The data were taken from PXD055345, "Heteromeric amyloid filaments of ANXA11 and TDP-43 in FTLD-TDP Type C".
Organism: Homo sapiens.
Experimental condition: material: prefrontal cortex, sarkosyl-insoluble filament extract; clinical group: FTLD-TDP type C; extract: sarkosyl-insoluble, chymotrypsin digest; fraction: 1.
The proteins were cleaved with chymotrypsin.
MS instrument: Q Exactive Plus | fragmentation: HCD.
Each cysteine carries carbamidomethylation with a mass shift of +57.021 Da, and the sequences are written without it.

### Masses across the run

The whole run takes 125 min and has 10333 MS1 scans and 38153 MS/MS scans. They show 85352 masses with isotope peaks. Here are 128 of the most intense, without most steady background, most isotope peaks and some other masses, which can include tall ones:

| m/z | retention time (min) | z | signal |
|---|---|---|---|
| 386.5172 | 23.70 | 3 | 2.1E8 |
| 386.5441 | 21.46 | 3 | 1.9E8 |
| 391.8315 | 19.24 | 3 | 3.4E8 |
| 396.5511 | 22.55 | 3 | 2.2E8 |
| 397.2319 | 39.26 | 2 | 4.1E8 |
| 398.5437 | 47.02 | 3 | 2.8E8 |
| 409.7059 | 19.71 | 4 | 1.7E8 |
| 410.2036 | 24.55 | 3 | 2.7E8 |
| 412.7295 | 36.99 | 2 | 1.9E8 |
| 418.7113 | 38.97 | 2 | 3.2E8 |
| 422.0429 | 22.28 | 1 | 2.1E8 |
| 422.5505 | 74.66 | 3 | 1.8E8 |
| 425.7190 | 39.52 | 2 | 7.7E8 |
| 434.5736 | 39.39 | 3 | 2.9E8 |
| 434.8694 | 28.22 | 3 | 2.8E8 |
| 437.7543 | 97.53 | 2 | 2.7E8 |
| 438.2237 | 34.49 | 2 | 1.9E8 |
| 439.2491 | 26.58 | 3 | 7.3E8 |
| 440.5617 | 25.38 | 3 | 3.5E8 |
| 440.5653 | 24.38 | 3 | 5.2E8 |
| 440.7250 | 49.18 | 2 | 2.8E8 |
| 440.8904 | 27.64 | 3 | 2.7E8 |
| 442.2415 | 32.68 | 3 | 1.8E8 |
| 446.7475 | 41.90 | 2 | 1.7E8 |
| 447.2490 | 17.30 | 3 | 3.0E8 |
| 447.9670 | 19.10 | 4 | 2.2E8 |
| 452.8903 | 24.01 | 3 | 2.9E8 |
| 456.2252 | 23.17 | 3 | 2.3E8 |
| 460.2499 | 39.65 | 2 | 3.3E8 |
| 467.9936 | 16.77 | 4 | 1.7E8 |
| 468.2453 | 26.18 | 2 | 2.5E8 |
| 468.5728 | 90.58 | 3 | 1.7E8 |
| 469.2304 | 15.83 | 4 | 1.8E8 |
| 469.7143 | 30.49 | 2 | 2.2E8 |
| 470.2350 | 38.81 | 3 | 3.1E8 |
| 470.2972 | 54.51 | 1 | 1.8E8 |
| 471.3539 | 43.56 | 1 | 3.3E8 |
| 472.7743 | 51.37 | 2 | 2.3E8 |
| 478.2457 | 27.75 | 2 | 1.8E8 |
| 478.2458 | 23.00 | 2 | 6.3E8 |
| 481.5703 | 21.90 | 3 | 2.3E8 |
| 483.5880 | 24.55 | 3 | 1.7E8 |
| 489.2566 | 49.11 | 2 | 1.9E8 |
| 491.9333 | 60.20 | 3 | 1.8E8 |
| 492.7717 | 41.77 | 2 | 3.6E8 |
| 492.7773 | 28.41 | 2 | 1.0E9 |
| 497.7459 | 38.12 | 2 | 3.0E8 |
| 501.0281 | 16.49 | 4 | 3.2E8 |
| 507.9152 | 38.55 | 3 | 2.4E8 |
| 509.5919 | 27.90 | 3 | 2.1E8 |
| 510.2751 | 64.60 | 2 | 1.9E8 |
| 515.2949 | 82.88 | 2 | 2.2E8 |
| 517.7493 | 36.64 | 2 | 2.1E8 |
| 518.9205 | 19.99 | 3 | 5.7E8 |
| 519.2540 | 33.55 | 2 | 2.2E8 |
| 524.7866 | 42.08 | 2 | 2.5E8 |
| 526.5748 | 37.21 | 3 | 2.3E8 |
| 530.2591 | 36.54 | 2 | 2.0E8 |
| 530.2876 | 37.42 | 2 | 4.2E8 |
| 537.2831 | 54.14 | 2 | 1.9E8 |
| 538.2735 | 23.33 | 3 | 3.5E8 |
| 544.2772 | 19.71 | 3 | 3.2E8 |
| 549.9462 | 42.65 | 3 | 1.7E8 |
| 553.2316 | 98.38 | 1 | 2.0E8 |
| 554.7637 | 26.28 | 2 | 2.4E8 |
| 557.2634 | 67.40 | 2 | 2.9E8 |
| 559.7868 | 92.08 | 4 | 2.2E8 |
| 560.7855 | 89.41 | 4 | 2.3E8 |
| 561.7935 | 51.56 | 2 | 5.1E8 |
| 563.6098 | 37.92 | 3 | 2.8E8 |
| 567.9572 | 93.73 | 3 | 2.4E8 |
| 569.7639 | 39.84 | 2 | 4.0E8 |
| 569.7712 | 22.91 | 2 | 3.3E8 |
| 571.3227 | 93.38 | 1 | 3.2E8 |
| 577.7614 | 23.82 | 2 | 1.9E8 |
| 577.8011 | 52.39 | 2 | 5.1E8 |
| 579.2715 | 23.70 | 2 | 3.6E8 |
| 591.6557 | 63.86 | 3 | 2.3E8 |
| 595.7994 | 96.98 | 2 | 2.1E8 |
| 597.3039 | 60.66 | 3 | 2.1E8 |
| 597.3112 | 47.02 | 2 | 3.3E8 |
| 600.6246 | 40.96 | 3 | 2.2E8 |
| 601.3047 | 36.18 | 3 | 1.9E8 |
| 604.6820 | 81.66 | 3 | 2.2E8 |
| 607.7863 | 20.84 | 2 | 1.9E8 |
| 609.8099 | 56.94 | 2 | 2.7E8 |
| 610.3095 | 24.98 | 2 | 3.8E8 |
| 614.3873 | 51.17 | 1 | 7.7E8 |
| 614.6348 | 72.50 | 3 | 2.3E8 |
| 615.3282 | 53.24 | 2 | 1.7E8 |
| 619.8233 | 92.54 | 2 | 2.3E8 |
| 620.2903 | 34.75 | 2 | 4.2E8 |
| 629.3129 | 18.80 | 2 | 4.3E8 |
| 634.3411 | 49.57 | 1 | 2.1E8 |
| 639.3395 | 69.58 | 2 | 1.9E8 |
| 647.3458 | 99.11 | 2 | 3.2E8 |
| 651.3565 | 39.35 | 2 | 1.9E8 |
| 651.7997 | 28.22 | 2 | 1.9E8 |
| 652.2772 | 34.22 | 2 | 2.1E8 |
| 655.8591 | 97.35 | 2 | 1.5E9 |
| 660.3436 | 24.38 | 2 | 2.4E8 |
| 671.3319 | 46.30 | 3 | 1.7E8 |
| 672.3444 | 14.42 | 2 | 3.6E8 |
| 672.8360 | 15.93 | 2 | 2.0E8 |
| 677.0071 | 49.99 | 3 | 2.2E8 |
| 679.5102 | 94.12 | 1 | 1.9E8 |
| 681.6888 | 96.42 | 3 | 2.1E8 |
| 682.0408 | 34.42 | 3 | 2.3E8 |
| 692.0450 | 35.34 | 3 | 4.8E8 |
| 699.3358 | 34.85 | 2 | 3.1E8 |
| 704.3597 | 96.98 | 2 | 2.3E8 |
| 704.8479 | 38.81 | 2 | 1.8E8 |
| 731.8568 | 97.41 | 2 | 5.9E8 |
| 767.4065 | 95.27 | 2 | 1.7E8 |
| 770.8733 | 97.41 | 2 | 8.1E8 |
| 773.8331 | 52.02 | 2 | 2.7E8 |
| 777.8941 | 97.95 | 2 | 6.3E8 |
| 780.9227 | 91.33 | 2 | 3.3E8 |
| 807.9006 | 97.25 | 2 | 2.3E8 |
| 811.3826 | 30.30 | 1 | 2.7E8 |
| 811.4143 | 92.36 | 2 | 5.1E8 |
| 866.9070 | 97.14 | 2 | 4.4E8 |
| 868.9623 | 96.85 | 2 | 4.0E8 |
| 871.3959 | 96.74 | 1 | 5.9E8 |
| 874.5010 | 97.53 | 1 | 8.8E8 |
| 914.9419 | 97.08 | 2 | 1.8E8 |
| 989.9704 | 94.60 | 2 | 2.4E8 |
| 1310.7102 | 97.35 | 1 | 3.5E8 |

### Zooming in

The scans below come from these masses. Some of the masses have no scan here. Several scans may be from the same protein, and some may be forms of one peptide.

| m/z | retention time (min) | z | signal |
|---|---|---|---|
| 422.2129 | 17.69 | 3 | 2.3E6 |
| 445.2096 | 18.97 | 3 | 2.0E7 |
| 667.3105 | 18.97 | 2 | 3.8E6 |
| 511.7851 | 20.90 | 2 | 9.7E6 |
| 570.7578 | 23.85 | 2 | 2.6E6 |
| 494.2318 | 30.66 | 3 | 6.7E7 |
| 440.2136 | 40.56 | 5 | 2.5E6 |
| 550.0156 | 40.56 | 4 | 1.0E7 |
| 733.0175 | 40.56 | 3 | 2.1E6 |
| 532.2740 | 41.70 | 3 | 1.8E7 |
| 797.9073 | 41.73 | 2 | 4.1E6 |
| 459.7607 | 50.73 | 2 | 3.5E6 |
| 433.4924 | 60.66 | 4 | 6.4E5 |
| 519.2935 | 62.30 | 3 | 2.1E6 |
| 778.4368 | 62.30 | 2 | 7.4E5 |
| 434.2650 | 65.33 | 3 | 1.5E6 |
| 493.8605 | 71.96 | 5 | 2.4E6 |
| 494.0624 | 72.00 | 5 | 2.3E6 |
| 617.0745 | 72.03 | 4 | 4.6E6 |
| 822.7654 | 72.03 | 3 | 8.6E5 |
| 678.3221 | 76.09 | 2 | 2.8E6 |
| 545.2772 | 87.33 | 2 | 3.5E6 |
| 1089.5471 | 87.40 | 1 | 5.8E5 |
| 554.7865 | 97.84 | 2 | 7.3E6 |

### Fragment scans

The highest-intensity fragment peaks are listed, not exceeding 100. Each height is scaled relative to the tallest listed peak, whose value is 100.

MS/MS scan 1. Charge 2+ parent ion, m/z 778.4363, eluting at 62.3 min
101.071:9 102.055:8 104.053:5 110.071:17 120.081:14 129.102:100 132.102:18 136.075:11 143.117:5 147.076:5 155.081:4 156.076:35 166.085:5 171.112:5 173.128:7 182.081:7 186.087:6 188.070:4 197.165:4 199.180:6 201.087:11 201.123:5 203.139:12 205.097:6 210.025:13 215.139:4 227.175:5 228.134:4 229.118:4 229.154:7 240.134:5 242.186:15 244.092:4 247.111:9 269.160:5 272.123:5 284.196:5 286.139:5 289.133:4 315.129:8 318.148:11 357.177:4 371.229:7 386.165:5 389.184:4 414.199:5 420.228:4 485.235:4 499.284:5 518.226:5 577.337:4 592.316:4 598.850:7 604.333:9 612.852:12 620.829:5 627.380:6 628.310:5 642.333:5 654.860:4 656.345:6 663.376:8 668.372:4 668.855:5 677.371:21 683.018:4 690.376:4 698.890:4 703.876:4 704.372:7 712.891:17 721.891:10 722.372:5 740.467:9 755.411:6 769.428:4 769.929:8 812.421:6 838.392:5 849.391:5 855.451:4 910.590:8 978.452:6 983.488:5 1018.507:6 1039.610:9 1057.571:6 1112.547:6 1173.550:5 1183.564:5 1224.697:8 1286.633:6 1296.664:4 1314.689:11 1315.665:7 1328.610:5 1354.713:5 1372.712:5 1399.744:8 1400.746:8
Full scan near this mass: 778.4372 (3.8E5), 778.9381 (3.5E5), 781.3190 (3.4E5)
Possible sequences:
#1 IKEQKLGLENAEAL	confident, 99%
Source protein: RNA-binding protein RO60 (RO60, P10155)
Peak annotations: 101.071 -> imm Q, 102.055 -> imm E, 132.102 -> y1, 203.139 -> y2, 242.186 -> b2, 272.123 -> internal AEA, 284.196 -> internal LGL, 315.129 -> internal ENA, 357.177 -> internal LEN, 371.229 -> b3, 386.165 -> internal NAEA, 414.199 -> internal GLEN, 499.284 -> b4, 577.337 -> b10²⁺, 604.333 -> b11-NH3²⁺, 612.852 -> b11²⁺, 627.380 -> b5, 668.372 -> b12-H2O²⁺, 668.855 -> b12-NH3²⁺, 677.371 -> b12²⁺, 703.876 -> b13-H2O²⁺, 704.372 -> b13-NH3²⁺, 712.891 -> b13²⁺, 721.891 -> y13²⁺, 740.467 -> b6, 769.428 -> precursor-H2O²⁺, 769.929 -> precursor-NH3²⁺, 1039.610 -> b9, 1057.571 -> y10, 1224.697 -> b11, 1296.664 -> y12-H2O, 1314.689 -> y12

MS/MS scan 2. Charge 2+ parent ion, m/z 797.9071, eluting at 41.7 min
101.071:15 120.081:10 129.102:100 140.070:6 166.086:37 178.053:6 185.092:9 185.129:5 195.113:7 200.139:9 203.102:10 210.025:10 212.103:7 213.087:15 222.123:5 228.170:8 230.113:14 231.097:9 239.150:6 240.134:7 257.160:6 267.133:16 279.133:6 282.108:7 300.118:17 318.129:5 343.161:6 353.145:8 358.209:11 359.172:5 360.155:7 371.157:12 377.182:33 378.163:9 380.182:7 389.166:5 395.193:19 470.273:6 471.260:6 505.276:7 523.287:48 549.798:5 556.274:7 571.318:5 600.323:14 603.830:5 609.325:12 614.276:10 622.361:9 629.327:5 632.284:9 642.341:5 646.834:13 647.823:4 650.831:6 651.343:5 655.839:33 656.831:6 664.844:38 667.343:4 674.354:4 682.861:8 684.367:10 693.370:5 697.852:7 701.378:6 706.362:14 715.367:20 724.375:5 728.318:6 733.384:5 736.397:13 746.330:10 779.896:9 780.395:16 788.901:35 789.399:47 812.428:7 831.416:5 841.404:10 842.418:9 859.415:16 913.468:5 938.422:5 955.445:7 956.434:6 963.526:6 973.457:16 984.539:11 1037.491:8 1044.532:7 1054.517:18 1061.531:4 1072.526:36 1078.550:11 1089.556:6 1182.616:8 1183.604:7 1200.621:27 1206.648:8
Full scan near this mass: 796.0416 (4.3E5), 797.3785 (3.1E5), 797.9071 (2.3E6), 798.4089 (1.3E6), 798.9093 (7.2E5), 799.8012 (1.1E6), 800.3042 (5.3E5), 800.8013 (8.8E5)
Possible sequences:
#1 ETSAKDNINVKQTF	confident, 99%
Source protein: Ras-related protein Rab-3C (RAB3C, Q96E17)
Peak annotations: 101.071 -> imm Q, 120.081 -> imm F, 166.086 -> y1, 200.139 -> internal AK, 203.102 -> a2, 212.103 -> internal QT-H2O, 213.087 -> b2-H2O, 228.170 -> internal VK, 230.113 -> internal QT, 231.097 -> b2, 257.160 -> internal KQ, 267.133 -> y2, 300.118 -> b3-H2O, 318.129 -> b3, 343.161 -> internal DNI, 358.209 -> internal KQT, 371.157 -> b4-H2O, 377.182 -> y3-H2O, 378.163 -> y3-NH3, 389.166 -> b4, 395.193 -> y3, 470.273 -> internal NVKQ, 505.276 -> y4-H2O, 523.287 -> y4, 603.830 -> y10²⁺, 614.276 -> b6-H2O, 622.361 -> y5, 632.284 -> b6, 655.839 -> b12-H2O²⁺, 664.844 -> b12²⁺, 674.354 -> y12-NH3²⁺, 682.861 -> y12²⁺, 706.362 -> b13-H2O²⁺, 715.367 -> b13²⁺, 724.375 -> y13-H2O²⁺, 728.318 -> b7-H2O, 733.384 -> y13²⁺, 736.397 -> y6, 746.330 -> b7, 788.901 -> precursor-H2O²⁺, 789.399 -> precursor-NH3²⁺, 831.416 -> a8, 841.404 -> b8-H2O, 859.415 -> b8, 955.445 -> b9-H2O, 956.434 -> b9-NH3, 963.526 -> y8, 973.457 -> b9, 1044.532 -> a10, 1054.517 -> b10-H2O, 1061.531 -> y9-NH3, 1072.526 -> b10, 1078.550 -> y9, 1182.616 -> b11-H2O, 1183.604 -> b11-NH3, 1200.621 -> b11, 1206.648 -> y10

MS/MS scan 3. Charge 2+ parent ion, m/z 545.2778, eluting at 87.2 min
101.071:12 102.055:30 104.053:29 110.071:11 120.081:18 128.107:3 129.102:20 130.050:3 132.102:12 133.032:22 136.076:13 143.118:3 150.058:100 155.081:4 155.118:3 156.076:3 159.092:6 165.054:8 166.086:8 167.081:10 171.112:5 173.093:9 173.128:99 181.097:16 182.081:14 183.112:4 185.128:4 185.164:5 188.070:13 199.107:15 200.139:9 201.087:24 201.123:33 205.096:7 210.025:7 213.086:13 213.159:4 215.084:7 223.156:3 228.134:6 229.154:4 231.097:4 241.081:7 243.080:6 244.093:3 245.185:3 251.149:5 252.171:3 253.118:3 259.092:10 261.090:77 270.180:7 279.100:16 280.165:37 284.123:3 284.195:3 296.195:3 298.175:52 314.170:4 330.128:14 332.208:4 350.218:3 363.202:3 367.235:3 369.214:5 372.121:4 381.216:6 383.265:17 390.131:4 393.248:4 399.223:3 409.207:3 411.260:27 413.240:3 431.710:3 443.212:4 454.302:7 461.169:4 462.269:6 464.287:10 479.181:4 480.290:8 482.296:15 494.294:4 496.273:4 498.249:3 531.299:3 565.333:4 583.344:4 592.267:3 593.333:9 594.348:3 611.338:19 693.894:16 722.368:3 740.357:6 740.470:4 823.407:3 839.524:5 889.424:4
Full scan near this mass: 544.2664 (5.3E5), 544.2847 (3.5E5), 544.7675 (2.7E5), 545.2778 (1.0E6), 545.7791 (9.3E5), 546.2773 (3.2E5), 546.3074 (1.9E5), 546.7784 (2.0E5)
Possible sequences:
#1 TVPTVIAEEM	confident, 99%
Source protein: Transmembrane protein 106B (TMEM106B, Q9NUM4)
Peak annotations: 102.055 -> imm E, 104.053 -> imm M, 150.058 -> y1, 171.112 -> internal PT-CO, 173.093 -> internal AE-CO, 173.128 -> a2, 181.097 -> internal PT-H2O, 183.112 -> b2-H2O, 185.128 -> internal IA, 185.164 -> internal VI-CO, 199.107 -> internal PT, 201.087 -> internal AE, 201.123 -> b2, 213.159 -> internal VI, 231.097 -> internal EE-CO, 241.081 -> internal EE-H2O, 259.092 -> internal EE, 261.090 -> y2-H2O, 270.180 -> a3, 279.100 -> y2, 280.165 -> b3-H2O, 284.195 -> internal VIA, 298.175 -> b3, 314.170 -> internal IAE, 330.128 -> internal AEE, 381.216 -> b4-H2O, 390.131 -> y3-H2O, 399.223 -> b4, 411.260 -> internal PTVI, 413.240 -> internal VIAE, 443.212 -> internal IAEE, 461.169 -> y4-H2O, 479.181 -> y4, 482.296 -> internal PTVIA, 592.267 -> y5, 611.338 -> internal PTVIAE, 889.424 -> y8

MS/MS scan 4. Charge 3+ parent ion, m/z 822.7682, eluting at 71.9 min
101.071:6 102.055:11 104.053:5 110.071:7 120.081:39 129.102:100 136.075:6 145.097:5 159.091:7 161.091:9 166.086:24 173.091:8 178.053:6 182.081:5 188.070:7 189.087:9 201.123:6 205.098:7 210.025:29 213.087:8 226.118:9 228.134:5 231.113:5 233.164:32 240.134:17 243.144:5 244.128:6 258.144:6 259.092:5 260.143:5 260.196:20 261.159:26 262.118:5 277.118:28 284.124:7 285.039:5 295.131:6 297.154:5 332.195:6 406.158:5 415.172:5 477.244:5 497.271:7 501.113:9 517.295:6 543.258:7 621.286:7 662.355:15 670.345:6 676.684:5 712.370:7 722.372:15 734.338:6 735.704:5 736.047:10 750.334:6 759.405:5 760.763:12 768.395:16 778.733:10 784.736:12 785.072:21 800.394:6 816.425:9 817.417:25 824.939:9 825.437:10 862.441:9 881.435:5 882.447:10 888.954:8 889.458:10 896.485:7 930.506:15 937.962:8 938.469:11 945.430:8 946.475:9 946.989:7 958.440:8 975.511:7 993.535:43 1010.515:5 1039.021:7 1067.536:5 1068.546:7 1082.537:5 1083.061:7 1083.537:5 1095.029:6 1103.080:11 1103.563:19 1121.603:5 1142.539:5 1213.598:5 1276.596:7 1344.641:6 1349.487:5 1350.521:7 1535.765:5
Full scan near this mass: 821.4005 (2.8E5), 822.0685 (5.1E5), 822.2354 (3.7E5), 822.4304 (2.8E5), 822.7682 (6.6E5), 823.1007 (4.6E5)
Possible sequences:
#1 IFANKQDLPDAMKPHEIQEKL with an M+1 precursor	confident, 99%
Source protein: ADP-ribosylation factor 6 (ARF6, P62330)
Peak annotations: 101.071 -> imm Q, 102.055 -> imm E, 104.053 -> imm M, 110.071 -> imm H, 120.081 -> imm F, 233.164 -> a2, 260.196 -> y2, 261.159 -> b2, 284.124 -> internal PDA, 332.195 -> b3, 477.244 -> internal PHEI, 497.271 -> y8²⁺, 517.295 -> y4, 543.258 -> internal PDAMK, 662.355 -> y11²⁺, 759.405 -> y13-H2O²⁺, 768.395 -> y13²⁺, 784.736 -> y20³⁺, 785.072 -> y20³⁺ 13C, 800.394 -> b7-NH3, 816.425 -> precursor-H2O³⁺, 817.417 -> b7, 824.939 -> y14²⁺, 825.437 -> y14²⁺ 13C, 882.447 -> y15²⁺, 896.485 -> y7, 930.506 -> b8, 937.962 -> y16-NH3²⁺, 938.469 -> y16-NH3²⁺ 13C, 946.475 -> y16²⁺, 975.511 -> y8-H2O, 993.535 -> y8, 1010.515 -> y17²⁺, 1039.021 -> b18²⁺, 1067.536 -> y18²⁺, 1095.029 -> b19-NH3²⁺, 1103.080 -> y19²⁺, 1103.563 -> b19²⁺, 1213.598 -> b11, 1344.641 -> b12, 1535.765 -> y13

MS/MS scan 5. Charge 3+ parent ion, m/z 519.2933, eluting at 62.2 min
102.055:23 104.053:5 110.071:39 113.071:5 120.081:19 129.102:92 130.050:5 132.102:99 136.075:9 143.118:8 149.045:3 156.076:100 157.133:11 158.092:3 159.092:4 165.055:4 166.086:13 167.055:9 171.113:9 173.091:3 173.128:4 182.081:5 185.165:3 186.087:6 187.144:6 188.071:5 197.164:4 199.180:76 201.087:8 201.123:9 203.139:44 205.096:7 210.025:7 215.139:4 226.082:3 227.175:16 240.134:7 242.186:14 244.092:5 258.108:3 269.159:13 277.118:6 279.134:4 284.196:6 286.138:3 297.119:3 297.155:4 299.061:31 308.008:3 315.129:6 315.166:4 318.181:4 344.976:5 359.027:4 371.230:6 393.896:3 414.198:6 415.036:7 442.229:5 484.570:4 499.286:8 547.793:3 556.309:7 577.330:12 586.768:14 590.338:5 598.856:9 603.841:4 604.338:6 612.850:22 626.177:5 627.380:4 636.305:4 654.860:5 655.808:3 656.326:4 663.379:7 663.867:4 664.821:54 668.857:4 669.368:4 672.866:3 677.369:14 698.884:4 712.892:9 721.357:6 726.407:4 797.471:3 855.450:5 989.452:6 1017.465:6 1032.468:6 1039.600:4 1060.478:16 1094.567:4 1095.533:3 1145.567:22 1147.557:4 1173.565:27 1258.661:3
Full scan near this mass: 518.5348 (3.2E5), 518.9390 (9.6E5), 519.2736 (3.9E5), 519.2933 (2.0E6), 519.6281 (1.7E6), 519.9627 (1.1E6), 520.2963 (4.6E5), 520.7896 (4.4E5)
The same neutral mass as scan 1, in a different charge state and at about the same time. Shared peaks include that scan's b5, b9, b10²⁺, b11²⁺, b12²⁺, b13²⁺, y1 and y2.
Possible sequences:
#1 IKEQKLGLENAEAL	confident, 99%
Source protein: RNA-binding protein RO60 (RO60, P10155)
Peak annotations: 102.055 -> imm E, 132.102 -> y1, 203.139 -> y2, 242.186 -> b2, 284.196 -> internal LGL, 297.119 -> internal ENA-H2O, 315.129 -> internal ENA, 371.230 -> b3, 414.198 -> internal GLEN, 499.286 -> b4, 577.330 -> b10²⁺, 603.841 -> b11-H2O²⁺, 604.338 -> b11-NH3²⁺, 612.850 -> b11²⁺, 627.380 -> b5, 668.857 -> b12-NH3²⁺, 677.369 -> b12²⁺, 712.892 -> b13²⁺, 1039.600 -> b9

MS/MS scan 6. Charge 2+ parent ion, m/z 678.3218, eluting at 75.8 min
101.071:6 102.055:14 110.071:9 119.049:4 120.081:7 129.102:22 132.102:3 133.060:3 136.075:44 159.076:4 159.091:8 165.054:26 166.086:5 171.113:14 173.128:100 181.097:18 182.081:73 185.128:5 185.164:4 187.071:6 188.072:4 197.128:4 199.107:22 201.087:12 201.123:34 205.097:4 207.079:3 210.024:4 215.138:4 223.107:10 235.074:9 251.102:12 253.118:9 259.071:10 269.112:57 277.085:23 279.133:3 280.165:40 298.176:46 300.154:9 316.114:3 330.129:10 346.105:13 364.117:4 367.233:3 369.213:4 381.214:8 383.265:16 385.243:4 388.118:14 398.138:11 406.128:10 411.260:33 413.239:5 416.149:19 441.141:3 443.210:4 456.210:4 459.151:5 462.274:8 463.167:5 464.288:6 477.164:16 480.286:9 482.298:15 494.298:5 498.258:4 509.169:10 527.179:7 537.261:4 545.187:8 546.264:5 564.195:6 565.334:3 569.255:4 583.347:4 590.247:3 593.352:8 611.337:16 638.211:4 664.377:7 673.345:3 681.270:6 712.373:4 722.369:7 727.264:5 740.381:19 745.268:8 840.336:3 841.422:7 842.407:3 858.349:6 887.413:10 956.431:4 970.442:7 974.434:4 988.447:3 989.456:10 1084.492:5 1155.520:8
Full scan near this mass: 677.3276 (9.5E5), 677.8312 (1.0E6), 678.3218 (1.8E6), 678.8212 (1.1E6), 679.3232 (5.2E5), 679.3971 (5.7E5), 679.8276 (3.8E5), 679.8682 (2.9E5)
Against scan 3, the neutral mass is about 266.09 Da heavier. Recurring here: scan 3's b2 and b3. Moved by the same mass: scan 3's y1 to 416.149 (y3 here), y2 to 545.187 (y4 here), y4 to 745.268 (y6 here), y5 to 858.349 (y7 here), y8 to 1155.520 (y10 here).
Possible sequences:
#1 TVPTVIAEEM(ox)SY	confident, 99%
Source protein: Transmembrane protein 106B (TMEM106B, Q9NUM4)
Peak annotations: 102.055 -> imm E, 136.075 -> imm Y, 171.113 -> internal PT-CO, 173.128 -> a2, 181.097 -> internal PT-H2O, 182.081 -> y1, 185.128 -> internal IA, 197.128 -> internal VP, 199.107 -> internal PT, 201.087 -> internal AE, 201.123 -> b2, 207.079 -> internal M(ox)S-CO, 235.074 -> internal M(ox)S, 251.102 -> y2-H2O, 269.112 -> y2, 277.085 -> internal EM(ox), 280.165 -> b3-H2O, 298.176 -> b3, 330.129 -> internal AEE, 346.105 -> internal EM(ox)S-H2O, 364.117 -> internal EM(ox)S, 381.214 -> b4-H2O, 385.243 -> internal TVIA, 388.118 -> internal EEM(ox)-H2O, 398.138 -> y3-H2O, 406.128 -> internal EEM(ox), 411.260 -> internal PTVI, 413.239 -> internal VIAE, 416.149 -> y3, 443.210 -> internal IAEE, 477.164 -> internal AEEM(ox), 482.298 -> internal PTVIA, 527.179 -> y4-H2O, 545.187 -> y4, 611.337 -> internal PTVIAE, 681.270 -> y6-CH4SO, 727.264 -> y6-H2O, 745.268 -> y6, 840.336 -> y7-H2O, 858.349 -> y7, 1155.520 -> y10

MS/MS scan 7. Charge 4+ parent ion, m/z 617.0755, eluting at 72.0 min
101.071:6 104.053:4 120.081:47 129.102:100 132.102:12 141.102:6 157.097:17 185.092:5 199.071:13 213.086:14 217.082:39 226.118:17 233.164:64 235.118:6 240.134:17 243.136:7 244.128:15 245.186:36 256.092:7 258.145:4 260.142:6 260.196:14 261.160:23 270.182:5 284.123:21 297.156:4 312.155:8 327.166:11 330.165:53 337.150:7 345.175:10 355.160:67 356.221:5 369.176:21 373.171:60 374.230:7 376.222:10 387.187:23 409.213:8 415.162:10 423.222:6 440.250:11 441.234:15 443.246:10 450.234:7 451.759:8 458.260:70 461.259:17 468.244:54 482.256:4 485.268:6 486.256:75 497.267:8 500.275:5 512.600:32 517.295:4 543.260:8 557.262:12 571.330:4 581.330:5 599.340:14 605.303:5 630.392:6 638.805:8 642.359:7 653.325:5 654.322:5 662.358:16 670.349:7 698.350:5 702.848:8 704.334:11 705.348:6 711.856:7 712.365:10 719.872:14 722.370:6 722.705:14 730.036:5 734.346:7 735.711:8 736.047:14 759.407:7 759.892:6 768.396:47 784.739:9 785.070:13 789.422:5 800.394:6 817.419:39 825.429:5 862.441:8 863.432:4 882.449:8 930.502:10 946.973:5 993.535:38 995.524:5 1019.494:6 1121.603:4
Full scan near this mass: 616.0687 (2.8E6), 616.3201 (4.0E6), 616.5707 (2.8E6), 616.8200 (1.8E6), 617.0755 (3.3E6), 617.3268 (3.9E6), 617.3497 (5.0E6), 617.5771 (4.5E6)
Possible sequences:
#1 IFANKQDLPDAMKPHEIQEKL	confident, 99%
Source protein: ADP-ribosylation factor 6 (ARF6, P62330)
Peak annotations: 101.071 -> imm Q, 104.053 -> imm M, 120.081 -> imm F, 132.102 -> y1, 233.164 -> a2, 260.196 -> y2, 261.160 -> b2, 284.123 -> internal PDA, 409.213 -> b7²⁺, 415.162 -> internal PDAM, 485.268 -> internal KQDL, 497.267 -> y8²⁺, 500.275 -> y4-NH3, 512.600 -> y13³⁺, 517.295 -> y4, 543.260 -> internal PDAMK, 605.303 -> internal PHEIQ, 662.358 -> y11²⁺, 719.872 -> y12²⁺, 734.346 -> internal PHEIQE, 735.711 -> y19³⁺, 736.047 -> y19³⁺ 13C, 759.892 -> y13-NH3²⁺, 768.396 -> y13²⁺, 784.739 -> y20³⁺, 785.070 -> y20³⁺ 13C, 789.422 -> a7, 800.394 -> b7-NH3, 817.419 -> b7, 882.449 -> y15²⁺, 930.502 -> b8, 993.535 -> y8

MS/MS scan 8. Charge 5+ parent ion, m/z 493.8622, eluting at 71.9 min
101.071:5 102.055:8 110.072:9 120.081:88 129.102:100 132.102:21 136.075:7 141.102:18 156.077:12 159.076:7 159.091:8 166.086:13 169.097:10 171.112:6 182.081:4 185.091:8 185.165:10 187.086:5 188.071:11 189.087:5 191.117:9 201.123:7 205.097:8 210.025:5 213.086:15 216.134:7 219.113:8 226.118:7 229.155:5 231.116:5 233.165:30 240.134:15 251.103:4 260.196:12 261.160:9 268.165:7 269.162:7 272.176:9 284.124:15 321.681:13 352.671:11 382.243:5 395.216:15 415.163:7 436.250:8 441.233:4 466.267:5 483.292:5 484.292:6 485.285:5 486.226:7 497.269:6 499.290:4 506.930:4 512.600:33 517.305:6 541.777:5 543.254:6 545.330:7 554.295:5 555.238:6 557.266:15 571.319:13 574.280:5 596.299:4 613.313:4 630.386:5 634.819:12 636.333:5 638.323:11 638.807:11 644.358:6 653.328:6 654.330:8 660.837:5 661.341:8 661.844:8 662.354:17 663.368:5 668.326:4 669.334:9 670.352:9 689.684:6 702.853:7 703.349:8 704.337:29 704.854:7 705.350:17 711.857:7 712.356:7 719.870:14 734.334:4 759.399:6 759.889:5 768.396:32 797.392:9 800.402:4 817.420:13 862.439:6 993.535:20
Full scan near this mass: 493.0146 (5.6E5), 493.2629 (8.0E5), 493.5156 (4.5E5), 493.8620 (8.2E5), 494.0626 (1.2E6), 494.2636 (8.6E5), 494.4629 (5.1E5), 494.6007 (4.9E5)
Same neutral mass as scan 7, in a different charge state and at about the same time. Recurring here: that scan's y1, y2, y8, y8²⁺, y11²⁺, y12²⁺, y13²⁺ and y13³⁺.
Possible sequences:
#1 IFANKQDLPDAMKPHEIQEKL	confident, 99%
Source protein: ADP-ribosylation factor 6 (ARF6, P62330)
Peak annotations: 101.071 -> imm Q, 102.055 -> imm E, 110.072 -> imm H, 120.081 -> imm F, 132.102 -> y1, 233.165 -> a2, 260.196 -> y2, 261.160 -> b2, 284.124 -> internal PDA, 415.163 -> internal PDAM, 486.226 -> internal NKQD, 497.269 -> y8²⁺, 499.290 -> y4-H2O, 512.600 -> y13³⁺, 630.386 -> y5, 662.354 -> y11²⁺, 719.870 -> y12²⁺, 759.399 -> y13-H2O²⁺, 759.889 -> y13-NH3²⁺, 768.396 -> y13²⁺, 817.420 -> b7, 993.535 -> y8

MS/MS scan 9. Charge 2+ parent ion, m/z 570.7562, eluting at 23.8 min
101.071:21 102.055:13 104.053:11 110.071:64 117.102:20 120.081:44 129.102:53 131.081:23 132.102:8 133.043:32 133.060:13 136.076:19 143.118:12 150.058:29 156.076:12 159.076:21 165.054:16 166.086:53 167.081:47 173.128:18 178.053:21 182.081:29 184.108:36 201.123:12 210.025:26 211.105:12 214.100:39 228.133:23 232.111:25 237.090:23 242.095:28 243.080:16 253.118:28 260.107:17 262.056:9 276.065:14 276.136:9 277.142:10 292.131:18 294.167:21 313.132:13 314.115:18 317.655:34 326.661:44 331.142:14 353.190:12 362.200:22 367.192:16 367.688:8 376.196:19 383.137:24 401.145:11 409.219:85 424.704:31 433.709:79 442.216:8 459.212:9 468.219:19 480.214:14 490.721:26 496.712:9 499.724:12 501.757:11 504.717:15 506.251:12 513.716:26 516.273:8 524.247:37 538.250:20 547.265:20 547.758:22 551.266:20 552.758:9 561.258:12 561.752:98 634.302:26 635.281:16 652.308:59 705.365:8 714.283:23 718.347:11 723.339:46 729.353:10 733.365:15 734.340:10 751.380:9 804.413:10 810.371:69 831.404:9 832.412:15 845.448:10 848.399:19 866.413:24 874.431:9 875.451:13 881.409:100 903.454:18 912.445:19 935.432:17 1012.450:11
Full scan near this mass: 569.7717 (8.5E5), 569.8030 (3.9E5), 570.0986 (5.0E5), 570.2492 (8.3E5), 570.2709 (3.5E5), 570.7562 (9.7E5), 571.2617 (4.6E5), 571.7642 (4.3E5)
Possible sequences:
#1 QMASAQDARY	confident, 99%
Source protein: Ras-related protein Rab-3C (RAB3C, Q96E17)
Peak annotations: 101.071 -> a1, 104.053 -> imm M, 136.076 -> imm Y, 182.081 -> y1, 232.111 -> a2, 242.095 -> b2-H2O, 243.080 -> b2-NH3, 260.107 -> b2, 313.132 -> b3-H2O, 314.115 -> b3-NH3, 331.142 -> b3, 401.145 -> b4-NH3, 409.219 -> y3, 524.247 -> y4, 561.752 -> precursor-H2O²⁺, 635.281 -> y5-NH3, 652.308 -> y5, 714.283 -> b7-H2O, 723.339 -> y6, 810.371 -> y7, 881.409 -> y8, 1012.450 -> y9

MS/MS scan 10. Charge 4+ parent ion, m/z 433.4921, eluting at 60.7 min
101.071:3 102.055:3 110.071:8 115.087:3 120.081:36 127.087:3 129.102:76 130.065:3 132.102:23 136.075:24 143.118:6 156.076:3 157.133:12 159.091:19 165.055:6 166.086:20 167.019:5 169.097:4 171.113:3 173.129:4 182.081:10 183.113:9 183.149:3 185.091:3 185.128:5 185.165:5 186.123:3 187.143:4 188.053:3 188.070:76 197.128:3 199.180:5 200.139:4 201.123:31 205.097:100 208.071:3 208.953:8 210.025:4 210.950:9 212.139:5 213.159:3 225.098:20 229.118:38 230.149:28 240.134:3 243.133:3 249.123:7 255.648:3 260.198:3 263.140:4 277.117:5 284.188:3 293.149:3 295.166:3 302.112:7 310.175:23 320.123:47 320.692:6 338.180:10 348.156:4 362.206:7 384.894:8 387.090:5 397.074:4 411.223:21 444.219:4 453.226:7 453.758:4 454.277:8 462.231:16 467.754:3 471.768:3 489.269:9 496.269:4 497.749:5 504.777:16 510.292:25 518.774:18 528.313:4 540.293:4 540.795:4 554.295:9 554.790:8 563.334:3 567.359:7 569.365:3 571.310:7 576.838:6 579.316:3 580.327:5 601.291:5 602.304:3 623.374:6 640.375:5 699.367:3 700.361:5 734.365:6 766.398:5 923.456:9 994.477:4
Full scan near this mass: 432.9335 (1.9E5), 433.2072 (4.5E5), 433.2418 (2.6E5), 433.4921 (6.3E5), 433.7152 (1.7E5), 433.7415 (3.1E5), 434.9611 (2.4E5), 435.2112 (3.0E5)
Possible sequences:
#1 SHLKPSSEGLAIVTKY with an M+1 precursor	confident, 99%
Source protein: RNA-binding protein RO60 (RO60, P10155)
Peak annotations: 102.055 -> imm E, 110.071 -> imm H, 136.075 -> imm Y, 182.081 -> y1, 225.098 -> b2, 255.648 -> y4²⁺, 293.149 -> y2-NH3, 310.175 -> y2, 338.180 -> b3, 411.223 -> y3, 453.226 -> b9-H2O²⁺, 462.231 -> b9²⁺, 510.292 -> y4, 518.774 -> b10²⁺, 540.795 -> y10²⁺, 554.295 -> b11²⁺, 563.334 -> b5, 623.374 -> y5, 923.456 -> b9

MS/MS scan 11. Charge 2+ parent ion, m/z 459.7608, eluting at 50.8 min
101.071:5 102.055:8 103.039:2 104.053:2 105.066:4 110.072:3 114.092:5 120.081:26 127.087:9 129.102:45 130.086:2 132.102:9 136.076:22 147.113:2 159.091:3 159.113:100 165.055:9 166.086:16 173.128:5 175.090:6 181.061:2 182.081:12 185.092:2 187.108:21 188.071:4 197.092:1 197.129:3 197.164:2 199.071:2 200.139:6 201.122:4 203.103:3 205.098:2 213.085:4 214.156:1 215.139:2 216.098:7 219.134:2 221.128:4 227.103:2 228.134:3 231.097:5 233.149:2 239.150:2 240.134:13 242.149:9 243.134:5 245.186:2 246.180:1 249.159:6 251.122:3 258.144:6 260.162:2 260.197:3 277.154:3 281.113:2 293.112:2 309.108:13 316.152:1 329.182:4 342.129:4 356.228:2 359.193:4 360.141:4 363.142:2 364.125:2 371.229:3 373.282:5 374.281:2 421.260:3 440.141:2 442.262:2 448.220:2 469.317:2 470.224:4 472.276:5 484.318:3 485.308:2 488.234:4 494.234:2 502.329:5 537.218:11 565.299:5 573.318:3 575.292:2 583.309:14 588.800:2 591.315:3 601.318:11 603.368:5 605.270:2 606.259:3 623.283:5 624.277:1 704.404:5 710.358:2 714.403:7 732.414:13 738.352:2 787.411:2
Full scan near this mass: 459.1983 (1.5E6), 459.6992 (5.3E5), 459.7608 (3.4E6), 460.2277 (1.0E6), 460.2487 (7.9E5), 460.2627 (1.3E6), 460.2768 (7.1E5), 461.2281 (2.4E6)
Possible sequences:
#1 SVETEKLL	confident, 99%
Source protein: RNA-binding protein RO60 (RO60, P10155)
Peak annotations: 102.055 -> imm E, 114.092 -> y1-H2O, 132.102 -> y1, 159.113 -> a2, 187.108 -> b2, 245.186 -> y2, 316.152 -> b3, 342.129 -> internal ETE-H2O, 359.193 -> internal TEK, 360.141 -> internal ETE, 371.229 -> internal EKL, 373.282 -> y3, 472.276 -> internal TEKL, 484.318 -> y4-H2O, 488.234 -> internal ETEK, 502.329 -> y4, 603.368 -> y5, 714.403 -> y6-H2O, 732.414 -> y6, 787.411 -> b7

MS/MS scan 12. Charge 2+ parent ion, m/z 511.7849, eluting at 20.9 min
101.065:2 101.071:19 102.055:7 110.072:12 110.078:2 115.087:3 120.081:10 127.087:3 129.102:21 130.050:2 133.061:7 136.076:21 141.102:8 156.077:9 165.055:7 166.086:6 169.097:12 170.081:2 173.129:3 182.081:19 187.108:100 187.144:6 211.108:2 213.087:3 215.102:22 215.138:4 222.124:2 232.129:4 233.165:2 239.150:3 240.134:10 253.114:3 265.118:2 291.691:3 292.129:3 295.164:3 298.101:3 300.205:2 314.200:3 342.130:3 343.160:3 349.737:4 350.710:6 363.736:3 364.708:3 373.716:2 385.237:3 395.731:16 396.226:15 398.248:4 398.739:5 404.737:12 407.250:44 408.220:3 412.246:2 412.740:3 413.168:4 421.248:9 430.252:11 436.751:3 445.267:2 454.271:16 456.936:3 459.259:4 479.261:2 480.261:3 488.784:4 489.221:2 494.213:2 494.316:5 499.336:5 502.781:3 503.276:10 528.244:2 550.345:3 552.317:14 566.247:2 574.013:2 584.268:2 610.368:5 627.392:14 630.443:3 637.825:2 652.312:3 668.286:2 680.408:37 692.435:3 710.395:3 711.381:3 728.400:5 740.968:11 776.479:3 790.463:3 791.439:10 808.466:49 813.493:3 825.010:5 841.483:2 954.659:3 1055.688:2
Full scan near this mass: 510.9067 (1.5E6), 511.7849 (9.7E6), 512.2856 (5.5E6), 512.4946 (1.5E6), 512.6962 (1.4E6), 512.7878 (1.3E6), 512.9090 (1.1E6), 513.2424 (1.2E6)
Possible sequences:
#1 DVQKRTIY	confident, 99%
Source protein: Transmembrane protein 106B (TMEM106B, Q9NUM4)
Peak annotations: 101.071 -> imm Q, 136.076 -> imm Y, 182.081 -> y1, 187.108 -> a2, 187.144 -> internal TI-CO, 215.102 -> b2, 215.138 -> internal TI, 295.164 -> y2, 343.160 -> b3, 364.708 -> b6²⁺, 395.731 -> y6-H2O²⁺, 396.226 -> y6-NH3²⁺, 404.737 -> y6²⁺, 412.246 -> b7-H2O²⁺, 421.248 -> b7²⁺, 445.267 -> y7-H2O²⁺, 454.271 -> y7²⁺, 499.336 -> internal KRTI, 502.781 -> precursor-H2O²⁺, 503.276 -> precursor-NH3²⁺, 552.317 -> y4, 680.408 -> y5, 710.395 -> b6-H2O, 711.381 -> b6-NH3, 728.400 -> b6, 790.463 -> y6-H2O, 791.439 -> y6-NH3, 808.466 -> y6, 813.493 -> a7, 841.483 -> b7

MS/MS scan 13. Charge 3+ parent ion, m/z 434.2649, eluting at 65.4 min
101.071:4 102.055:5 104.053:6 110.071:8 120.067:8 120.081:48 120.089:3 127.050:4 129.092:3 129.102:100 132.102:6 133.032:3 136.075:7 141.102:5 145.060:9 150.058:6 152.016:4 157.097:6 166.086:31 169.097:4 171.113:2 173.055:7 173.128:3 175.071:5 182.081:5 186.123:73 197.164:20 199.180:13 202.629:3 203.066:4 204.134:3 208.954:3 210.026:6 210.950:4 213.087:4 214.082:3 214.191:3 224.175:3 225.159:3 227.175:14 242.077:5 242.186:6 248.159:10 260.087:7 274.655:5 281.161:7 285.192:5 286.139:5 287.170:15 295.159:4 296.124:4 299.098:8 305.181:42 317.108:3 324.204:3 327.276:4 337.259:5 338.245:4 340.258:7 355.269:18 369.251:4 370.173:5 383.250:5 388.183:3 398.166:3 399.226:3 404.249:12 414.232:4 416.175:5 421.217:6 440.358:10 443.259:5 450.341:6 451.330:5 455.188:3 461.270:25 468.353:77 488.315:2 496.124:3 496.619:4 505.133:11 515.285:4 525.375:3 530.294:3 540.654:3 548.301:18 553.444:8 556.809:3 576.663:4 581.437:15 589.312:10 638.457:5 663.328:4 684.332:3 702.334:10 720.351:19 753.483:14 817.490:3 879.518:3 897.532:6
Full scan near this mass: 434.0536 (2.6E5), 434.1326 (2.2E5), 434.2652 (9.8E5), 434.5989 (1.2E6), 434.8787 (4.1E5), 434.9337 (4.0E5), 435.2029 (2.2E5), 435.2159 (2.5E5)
Possible sequences:
#1 KLLLIGDSGVGKT	fairly confident, 90%
Peak annotations: 102.055 -> y1-H2O, 120.067 -> y1, 202.629 -> y4²⁺, 214.191 -> a2, 224.175 -> b2-H2O, 225.159 -> b2-NH3, 242.077 -> internal GDS-H2O, 242.186 -> b2, 248.159 -> y2, 260.087 -> internal GDS, 274.655 -> y6²⁺, 285.192 -> internal VGK, 286.139 -> internal IGD, 287.170 -> y3-H2O, 305.181 -> y3, 317.108 -> internal GDSG, 327.276 -> a3, 337.259 -> b3-H2O, 338.245 -> b3-NH3, 340.258 -> internal LLL, 355.269 -> b3, 404.249 -> y4, 440.358 -> a4, 443.259 -> y5-H2O, 450.341 -> b4-H2O, 451.330 -> b4-NH3, 461.270 -> y5, 468.353 -> b4, 530.294 -> y6-H2O, 548.301 -> y6, 553.444 -> a5, 581.437 -> b5, 638.457 -> b6, 663.328 -> y7, 702.334 -> y8-H2O, 720.351 -> y8, 753.483 -> b7, 897.532 -> b9

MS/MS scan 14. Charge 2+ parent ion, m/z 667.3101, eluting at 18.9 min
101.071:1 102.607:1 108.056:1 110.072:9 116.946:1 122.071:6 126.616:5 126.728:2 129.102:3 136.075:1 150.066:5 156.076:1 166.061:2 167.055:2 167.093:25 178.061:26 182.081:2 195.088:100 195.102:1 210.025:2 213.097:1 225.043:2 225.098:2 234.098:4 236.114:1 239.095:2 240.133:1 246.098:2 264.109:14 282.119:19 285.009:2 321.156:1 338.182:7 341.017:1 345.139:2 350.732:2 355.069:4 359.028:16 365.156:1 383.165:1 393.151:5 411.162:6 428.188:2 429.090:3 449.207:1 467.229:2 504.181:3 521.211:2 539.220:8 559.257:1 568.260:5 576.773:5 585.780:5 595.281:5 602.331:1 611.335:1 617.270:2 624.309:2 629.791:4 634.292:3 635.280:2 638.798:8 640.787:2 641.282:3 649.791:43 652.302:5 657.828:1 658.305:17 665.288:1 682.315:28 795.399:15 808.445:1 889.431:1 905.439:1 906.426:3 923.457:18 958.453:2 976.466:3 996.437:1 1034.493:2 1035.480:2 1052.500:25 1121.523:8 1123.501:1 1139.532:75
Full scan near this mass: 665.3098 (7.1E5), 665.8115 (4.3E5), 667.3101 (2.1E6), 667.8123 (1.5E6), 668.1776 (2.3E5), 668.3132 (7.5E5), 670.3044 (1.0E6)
Possible sequences:
#1 GHSEQISQERY	confident, 99%
Source protein: Transmembrane protein 106B (TMEM106B, Q9NUM4)
Peak annotations: 101.071 -> imm Q, 110.072 -> imm H, 136.075 -> imm Y, 167.093 -> a2, 182.081 -> y1, 195.088 -> b2, 225.098 -> internal HS, 264.109 -> b3-H2O, 282.119 -> b3, 321.156 -> y2-NH3, 338.182 -> y2, 345.139 -> internal SEQ, 383.165 -> a4, 393.151 -> b4-H2O, 411.162 -> b4, 467.229 -> y3, 521.211 -> b5-H2O, 539.220 -> b5, 568.260 -> b10-NH3²⁺, 576.773 -> b10²⁺, 595.281 -> y4, 624.309 -> a6, 629.791 -> y10-H2O²⁺, 634.292 -> b6-H2O, 635.280 -> b6-NH3, 638.798 -> y10²⁺, 652.302 -> b6, 658.305 -> precursor-H2O²⁺, 665.288 -> y5-NH3, 682.315 -> y5, 795.399 -> y6, 905.439 -> y7-H2O, 906.426 -> y7-NH3, 923.457 -> y7, 996.437 -> b9, 1034.493 -> y8-H2O, 1035.480 -> y8-NH3, 1052.500 -> y8, 1121.523 -> y9-H2O, 1139.532 -> y9

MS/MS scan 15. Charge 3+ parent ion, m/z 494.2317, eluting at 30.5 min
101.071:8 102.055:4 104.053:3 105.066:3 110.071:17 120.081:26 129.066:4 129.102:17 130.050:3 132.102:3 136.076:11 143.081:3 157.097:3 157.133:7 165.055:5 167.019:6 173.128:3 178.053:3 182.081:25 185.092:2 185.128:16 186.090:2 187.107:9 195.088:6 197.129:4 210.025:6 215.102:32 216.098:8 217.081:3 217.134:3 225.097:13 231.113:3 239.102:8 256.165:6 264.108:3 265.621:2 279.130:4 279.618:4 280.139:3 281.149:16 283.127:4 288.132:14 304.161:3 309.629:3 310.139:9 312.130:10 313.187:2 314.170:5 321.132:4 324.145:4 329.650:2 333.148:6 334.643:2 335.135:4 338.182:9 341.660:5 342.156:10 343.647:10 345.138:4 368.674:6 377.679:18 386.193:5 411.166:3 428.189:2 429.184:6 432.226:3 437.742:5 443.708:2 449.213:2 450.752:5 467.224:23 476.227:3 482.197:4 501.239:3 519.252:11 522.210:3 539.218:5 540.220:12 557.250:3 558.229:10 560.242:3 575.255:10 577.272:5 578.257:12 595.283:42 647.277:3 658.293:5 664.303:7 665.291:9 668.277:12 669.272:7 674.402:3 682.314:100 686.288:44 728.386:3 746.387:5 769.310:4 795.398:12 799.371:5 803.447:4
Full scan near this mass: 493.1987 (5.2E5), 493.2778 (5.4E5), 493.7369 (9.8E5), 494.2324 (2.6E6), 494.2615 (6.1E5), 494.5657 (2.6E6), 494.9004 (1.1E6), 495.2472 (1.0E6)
Compared with scan 14, this peptide measures about 147.07 Da heavier. Recurring here: scan 14's y1, y2, y3, y4, y5 and y6. Moved by the same mass: that scan's b2 to 342.156 (b3 here), b3 to 429.184 (b4 here), b4 to 558.229 (b5 here), b5 to 686.288 (b6 here), b6 to 799.371 (b7 here).
Possible sequences:
#1 FGHSEQISQERY	confident, 99%
Source protein: Transmembrane protein 106B (TMEM106B, Q9NUM4)
Peak annotations: 101.071 -> imm Q, 102.055 -> imm E, 110.071 -> imm H, 120.081 -> imm F, 136.076 -> imm Y, 182.081 -> y1, 195.088 -> internal GH, 216.098 -> internal SQ, 217.081 -> internal SE, 225.097 -> internal HS, 279.618 -> b5²⁺, 324.145 -> b3-H2O, 333.148 -> y5-NH3²⁺, 334.643 -> b6-H2O²⁺, 335.135 -> b6-NH3²⁺, 338.182 -> y2, 341.660 -> y5²⁺, 342.156 -> b3, 343.647 -> b6²⁺, 345.138 -> internal SEQ, 429.184 -> b4, 443.708 -> b8²⁺, 449.213 -> y3-H2O, 467.224 -> y3, 482.197 -> internal HSEQ, 501.239 -> internal SQER, 540.220 -> b5-H2O, 558.229 -> b5, 577.272 -> y4-H2O, 578.257 -> y4-NH3, 595.283 -> y4, 658.293 -> a6, 664.303 -> y5-H2O, 665.291 -> y5-NH3, 668.277 -> b6-H2O, 682.314 -> y5, 686.288 -> b6, 795.398 -> y6, 799.371 -> b7

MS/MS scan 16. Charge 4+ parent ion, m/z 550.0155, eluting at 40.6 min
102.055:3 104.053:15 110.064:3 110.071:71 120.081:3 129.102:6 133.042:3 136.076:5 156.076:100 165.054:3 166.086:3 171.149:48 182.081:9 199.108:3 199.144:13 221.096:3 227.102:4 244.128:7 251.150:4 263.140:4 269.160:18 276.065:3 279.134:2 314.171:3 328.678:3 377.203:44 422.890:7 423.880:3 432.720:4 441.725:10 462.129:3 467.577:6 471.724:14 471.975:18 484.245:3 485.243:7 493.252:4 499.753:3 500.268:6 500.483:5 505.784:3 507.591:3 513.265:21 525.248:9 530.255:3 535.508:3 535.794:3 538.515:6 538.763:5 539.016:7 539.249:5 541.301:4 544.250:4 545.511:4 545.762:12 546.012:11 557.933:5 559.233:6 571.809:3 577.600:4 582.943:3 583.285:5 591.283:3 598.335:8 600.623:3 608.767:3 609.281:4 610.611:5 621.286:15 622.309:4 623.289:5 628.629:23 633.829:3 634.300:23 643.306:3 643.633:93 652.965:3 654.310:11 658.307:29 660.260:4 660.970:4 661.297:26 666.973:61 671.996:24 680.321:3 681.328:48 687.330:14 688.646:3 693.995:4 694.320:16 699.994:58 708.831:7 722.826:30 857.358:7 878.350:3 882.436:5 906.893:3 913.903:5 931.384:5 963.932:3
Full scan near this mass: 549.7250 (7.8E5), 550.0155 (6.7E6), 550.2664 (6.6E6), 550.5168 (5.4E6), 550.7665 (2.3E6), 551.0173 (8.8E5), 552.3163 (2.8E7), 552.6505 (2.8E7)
Possible sequences:
#1 VVDCADRDRIDEARQELH	confident, 99%
Source protein: ADP-ribosylation factor 6 (ARF6, P62330)
Peak annotations: 102.055 -> imm E, 110.071 -> imm H, 133.042 -> imm C(cam), 156.076 -> y1, 171.149 -> a2, 199.144 -> b2, 251.150 -> y2-H2O, 269.160 -> y2, 276.065 -> internal DC, 314.171 -> b3, 377.203 -> y6²⁺, 422.890 -> y10³⁺, 432.720 -> y7-H2O²⁺, 441.725 -> y7²⁺, 462.129 -> internal DCAD, 471.724 -> y15⁴⁺, 471.975 -> y15⁴⁺ 13C, 485.243 -> internal EARQ, 500.483 -> y16⁴⁺, 513.265 -> y12³⁺, 525.248 -> y17⁴⁺, 544.250 -> b9²⁺, 545.511 -> precursor-H2O⁴⁺, 545.762 -> precursor-NH3⁴⁺, 546.012 -> precursor-NH3⁴⁺ 13C, 557.933 -> b14³⁺, 600.623 -> b15³⁺, 628.629 -> y15³⁺, 633.829 -> y10²⁺, 643.633 -> b16³⁺, 658.307 -> b11²⁺, 660.260 -> b6, 666.973 -> y16³⁺, 681.328 -> b17³⁺, 699.994 -> y17³⁺, 722.826 -> b12²⁺, 882.436 -> y7, 931.384 -> b8

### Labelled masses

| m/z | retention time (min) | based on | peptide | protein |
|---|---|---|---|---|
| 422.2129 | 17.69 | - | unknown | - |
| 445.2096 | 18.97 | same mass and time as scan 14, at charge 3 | GHSEQISQERY | TMEM106B |
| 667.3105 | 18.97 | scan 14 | GHSEQISQERY | TMEM106B |
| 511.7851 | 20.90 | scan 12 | DVQKRTIY | TMEM106B |
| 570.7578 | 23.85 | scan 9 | QMASAQDARY | RAB3C |
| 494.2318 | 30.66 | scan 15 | FGHSEQISQERY | TMEM106B |
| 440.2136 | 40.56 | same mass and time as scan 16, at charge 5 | VVDCADRDRIDEARQELH | ARF6 |
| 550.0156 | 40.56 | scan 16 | VVDCADRDRIDEARQELH | ARF6 |
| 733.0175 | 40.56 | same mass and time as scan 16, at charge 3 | VVDCADRDRIDEARQELH | ARF6 |
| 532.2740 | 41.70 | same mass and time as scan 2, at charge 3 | ETSAKDNINVKQTF | RAB3C |
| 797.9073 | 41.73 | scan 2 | ETSAKDNINVKQTF | RAB3C |
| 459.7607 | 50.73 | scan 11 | SVETEKLL | RO60 |
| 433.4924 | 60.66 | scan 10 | SHLKPSSEGLAIVTKY with an M+1 precursor | RO60 |
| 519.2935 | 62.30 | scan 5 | IKEQKLGLENAEAL | RO60 |
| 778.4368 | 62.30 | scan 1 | IKEQKLGLENAEAL | RO60 |
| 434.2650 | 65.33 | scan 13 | KLLLIGDSGVGKT | - |
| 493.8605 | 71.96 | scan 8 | IFANKQDLPDAMKPHEIQEKL | ARF6 |
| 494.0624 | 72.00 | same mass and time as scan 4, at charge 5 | IFANKQDLPDAMKPHEIQEKL with an M+1 precursor | ARF6 |
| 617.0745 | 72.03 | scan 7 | IFANKQDLPDAMKPHEIQEKL | ARF6 |
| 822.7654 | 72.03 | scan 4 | IFANKQDLPDAMKPHEIQEKL with an M+1 precursor | ARF6 |
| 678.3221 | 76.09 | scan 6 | TVPTVIAEEM(ox)SY | TMEM106B |
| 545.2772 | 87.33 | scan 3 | TVPTVIAEEM | TMEM106B |
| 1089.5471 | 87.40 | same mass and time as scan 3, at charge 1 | TVPTVIAEEM | TMEM106B |
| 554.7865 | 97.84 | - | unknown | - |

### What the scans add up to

- Scans 1, 5, 10 and 11: 3 peptides of RNA-binding protein RO60 (RO60, P10155). These scans cover residues 48-61, 186-201 and 219-226 of its 538 residues.
- Scans 2 and 9: 2 peptides of Ras-related protein Rab-3C (RAB3C, Q96E17). These scans cover residues 8-17 and 171-184 of its 227 residues.
- Scans 3, 6, 12, 14 and 15: 5 peptides of Transmembrane protein 106B (TMEM106B, Q9NUM4). These scans cover residues 136-143, 198-209 and 237-248 of its 274 residues.
- Scans 4, 7, 8 and 16: 2 peptides of ADP-ribosylation factor 6 (ARF6, P62330). These scans cover residues 87-104 and 119-139 of its 175 residues.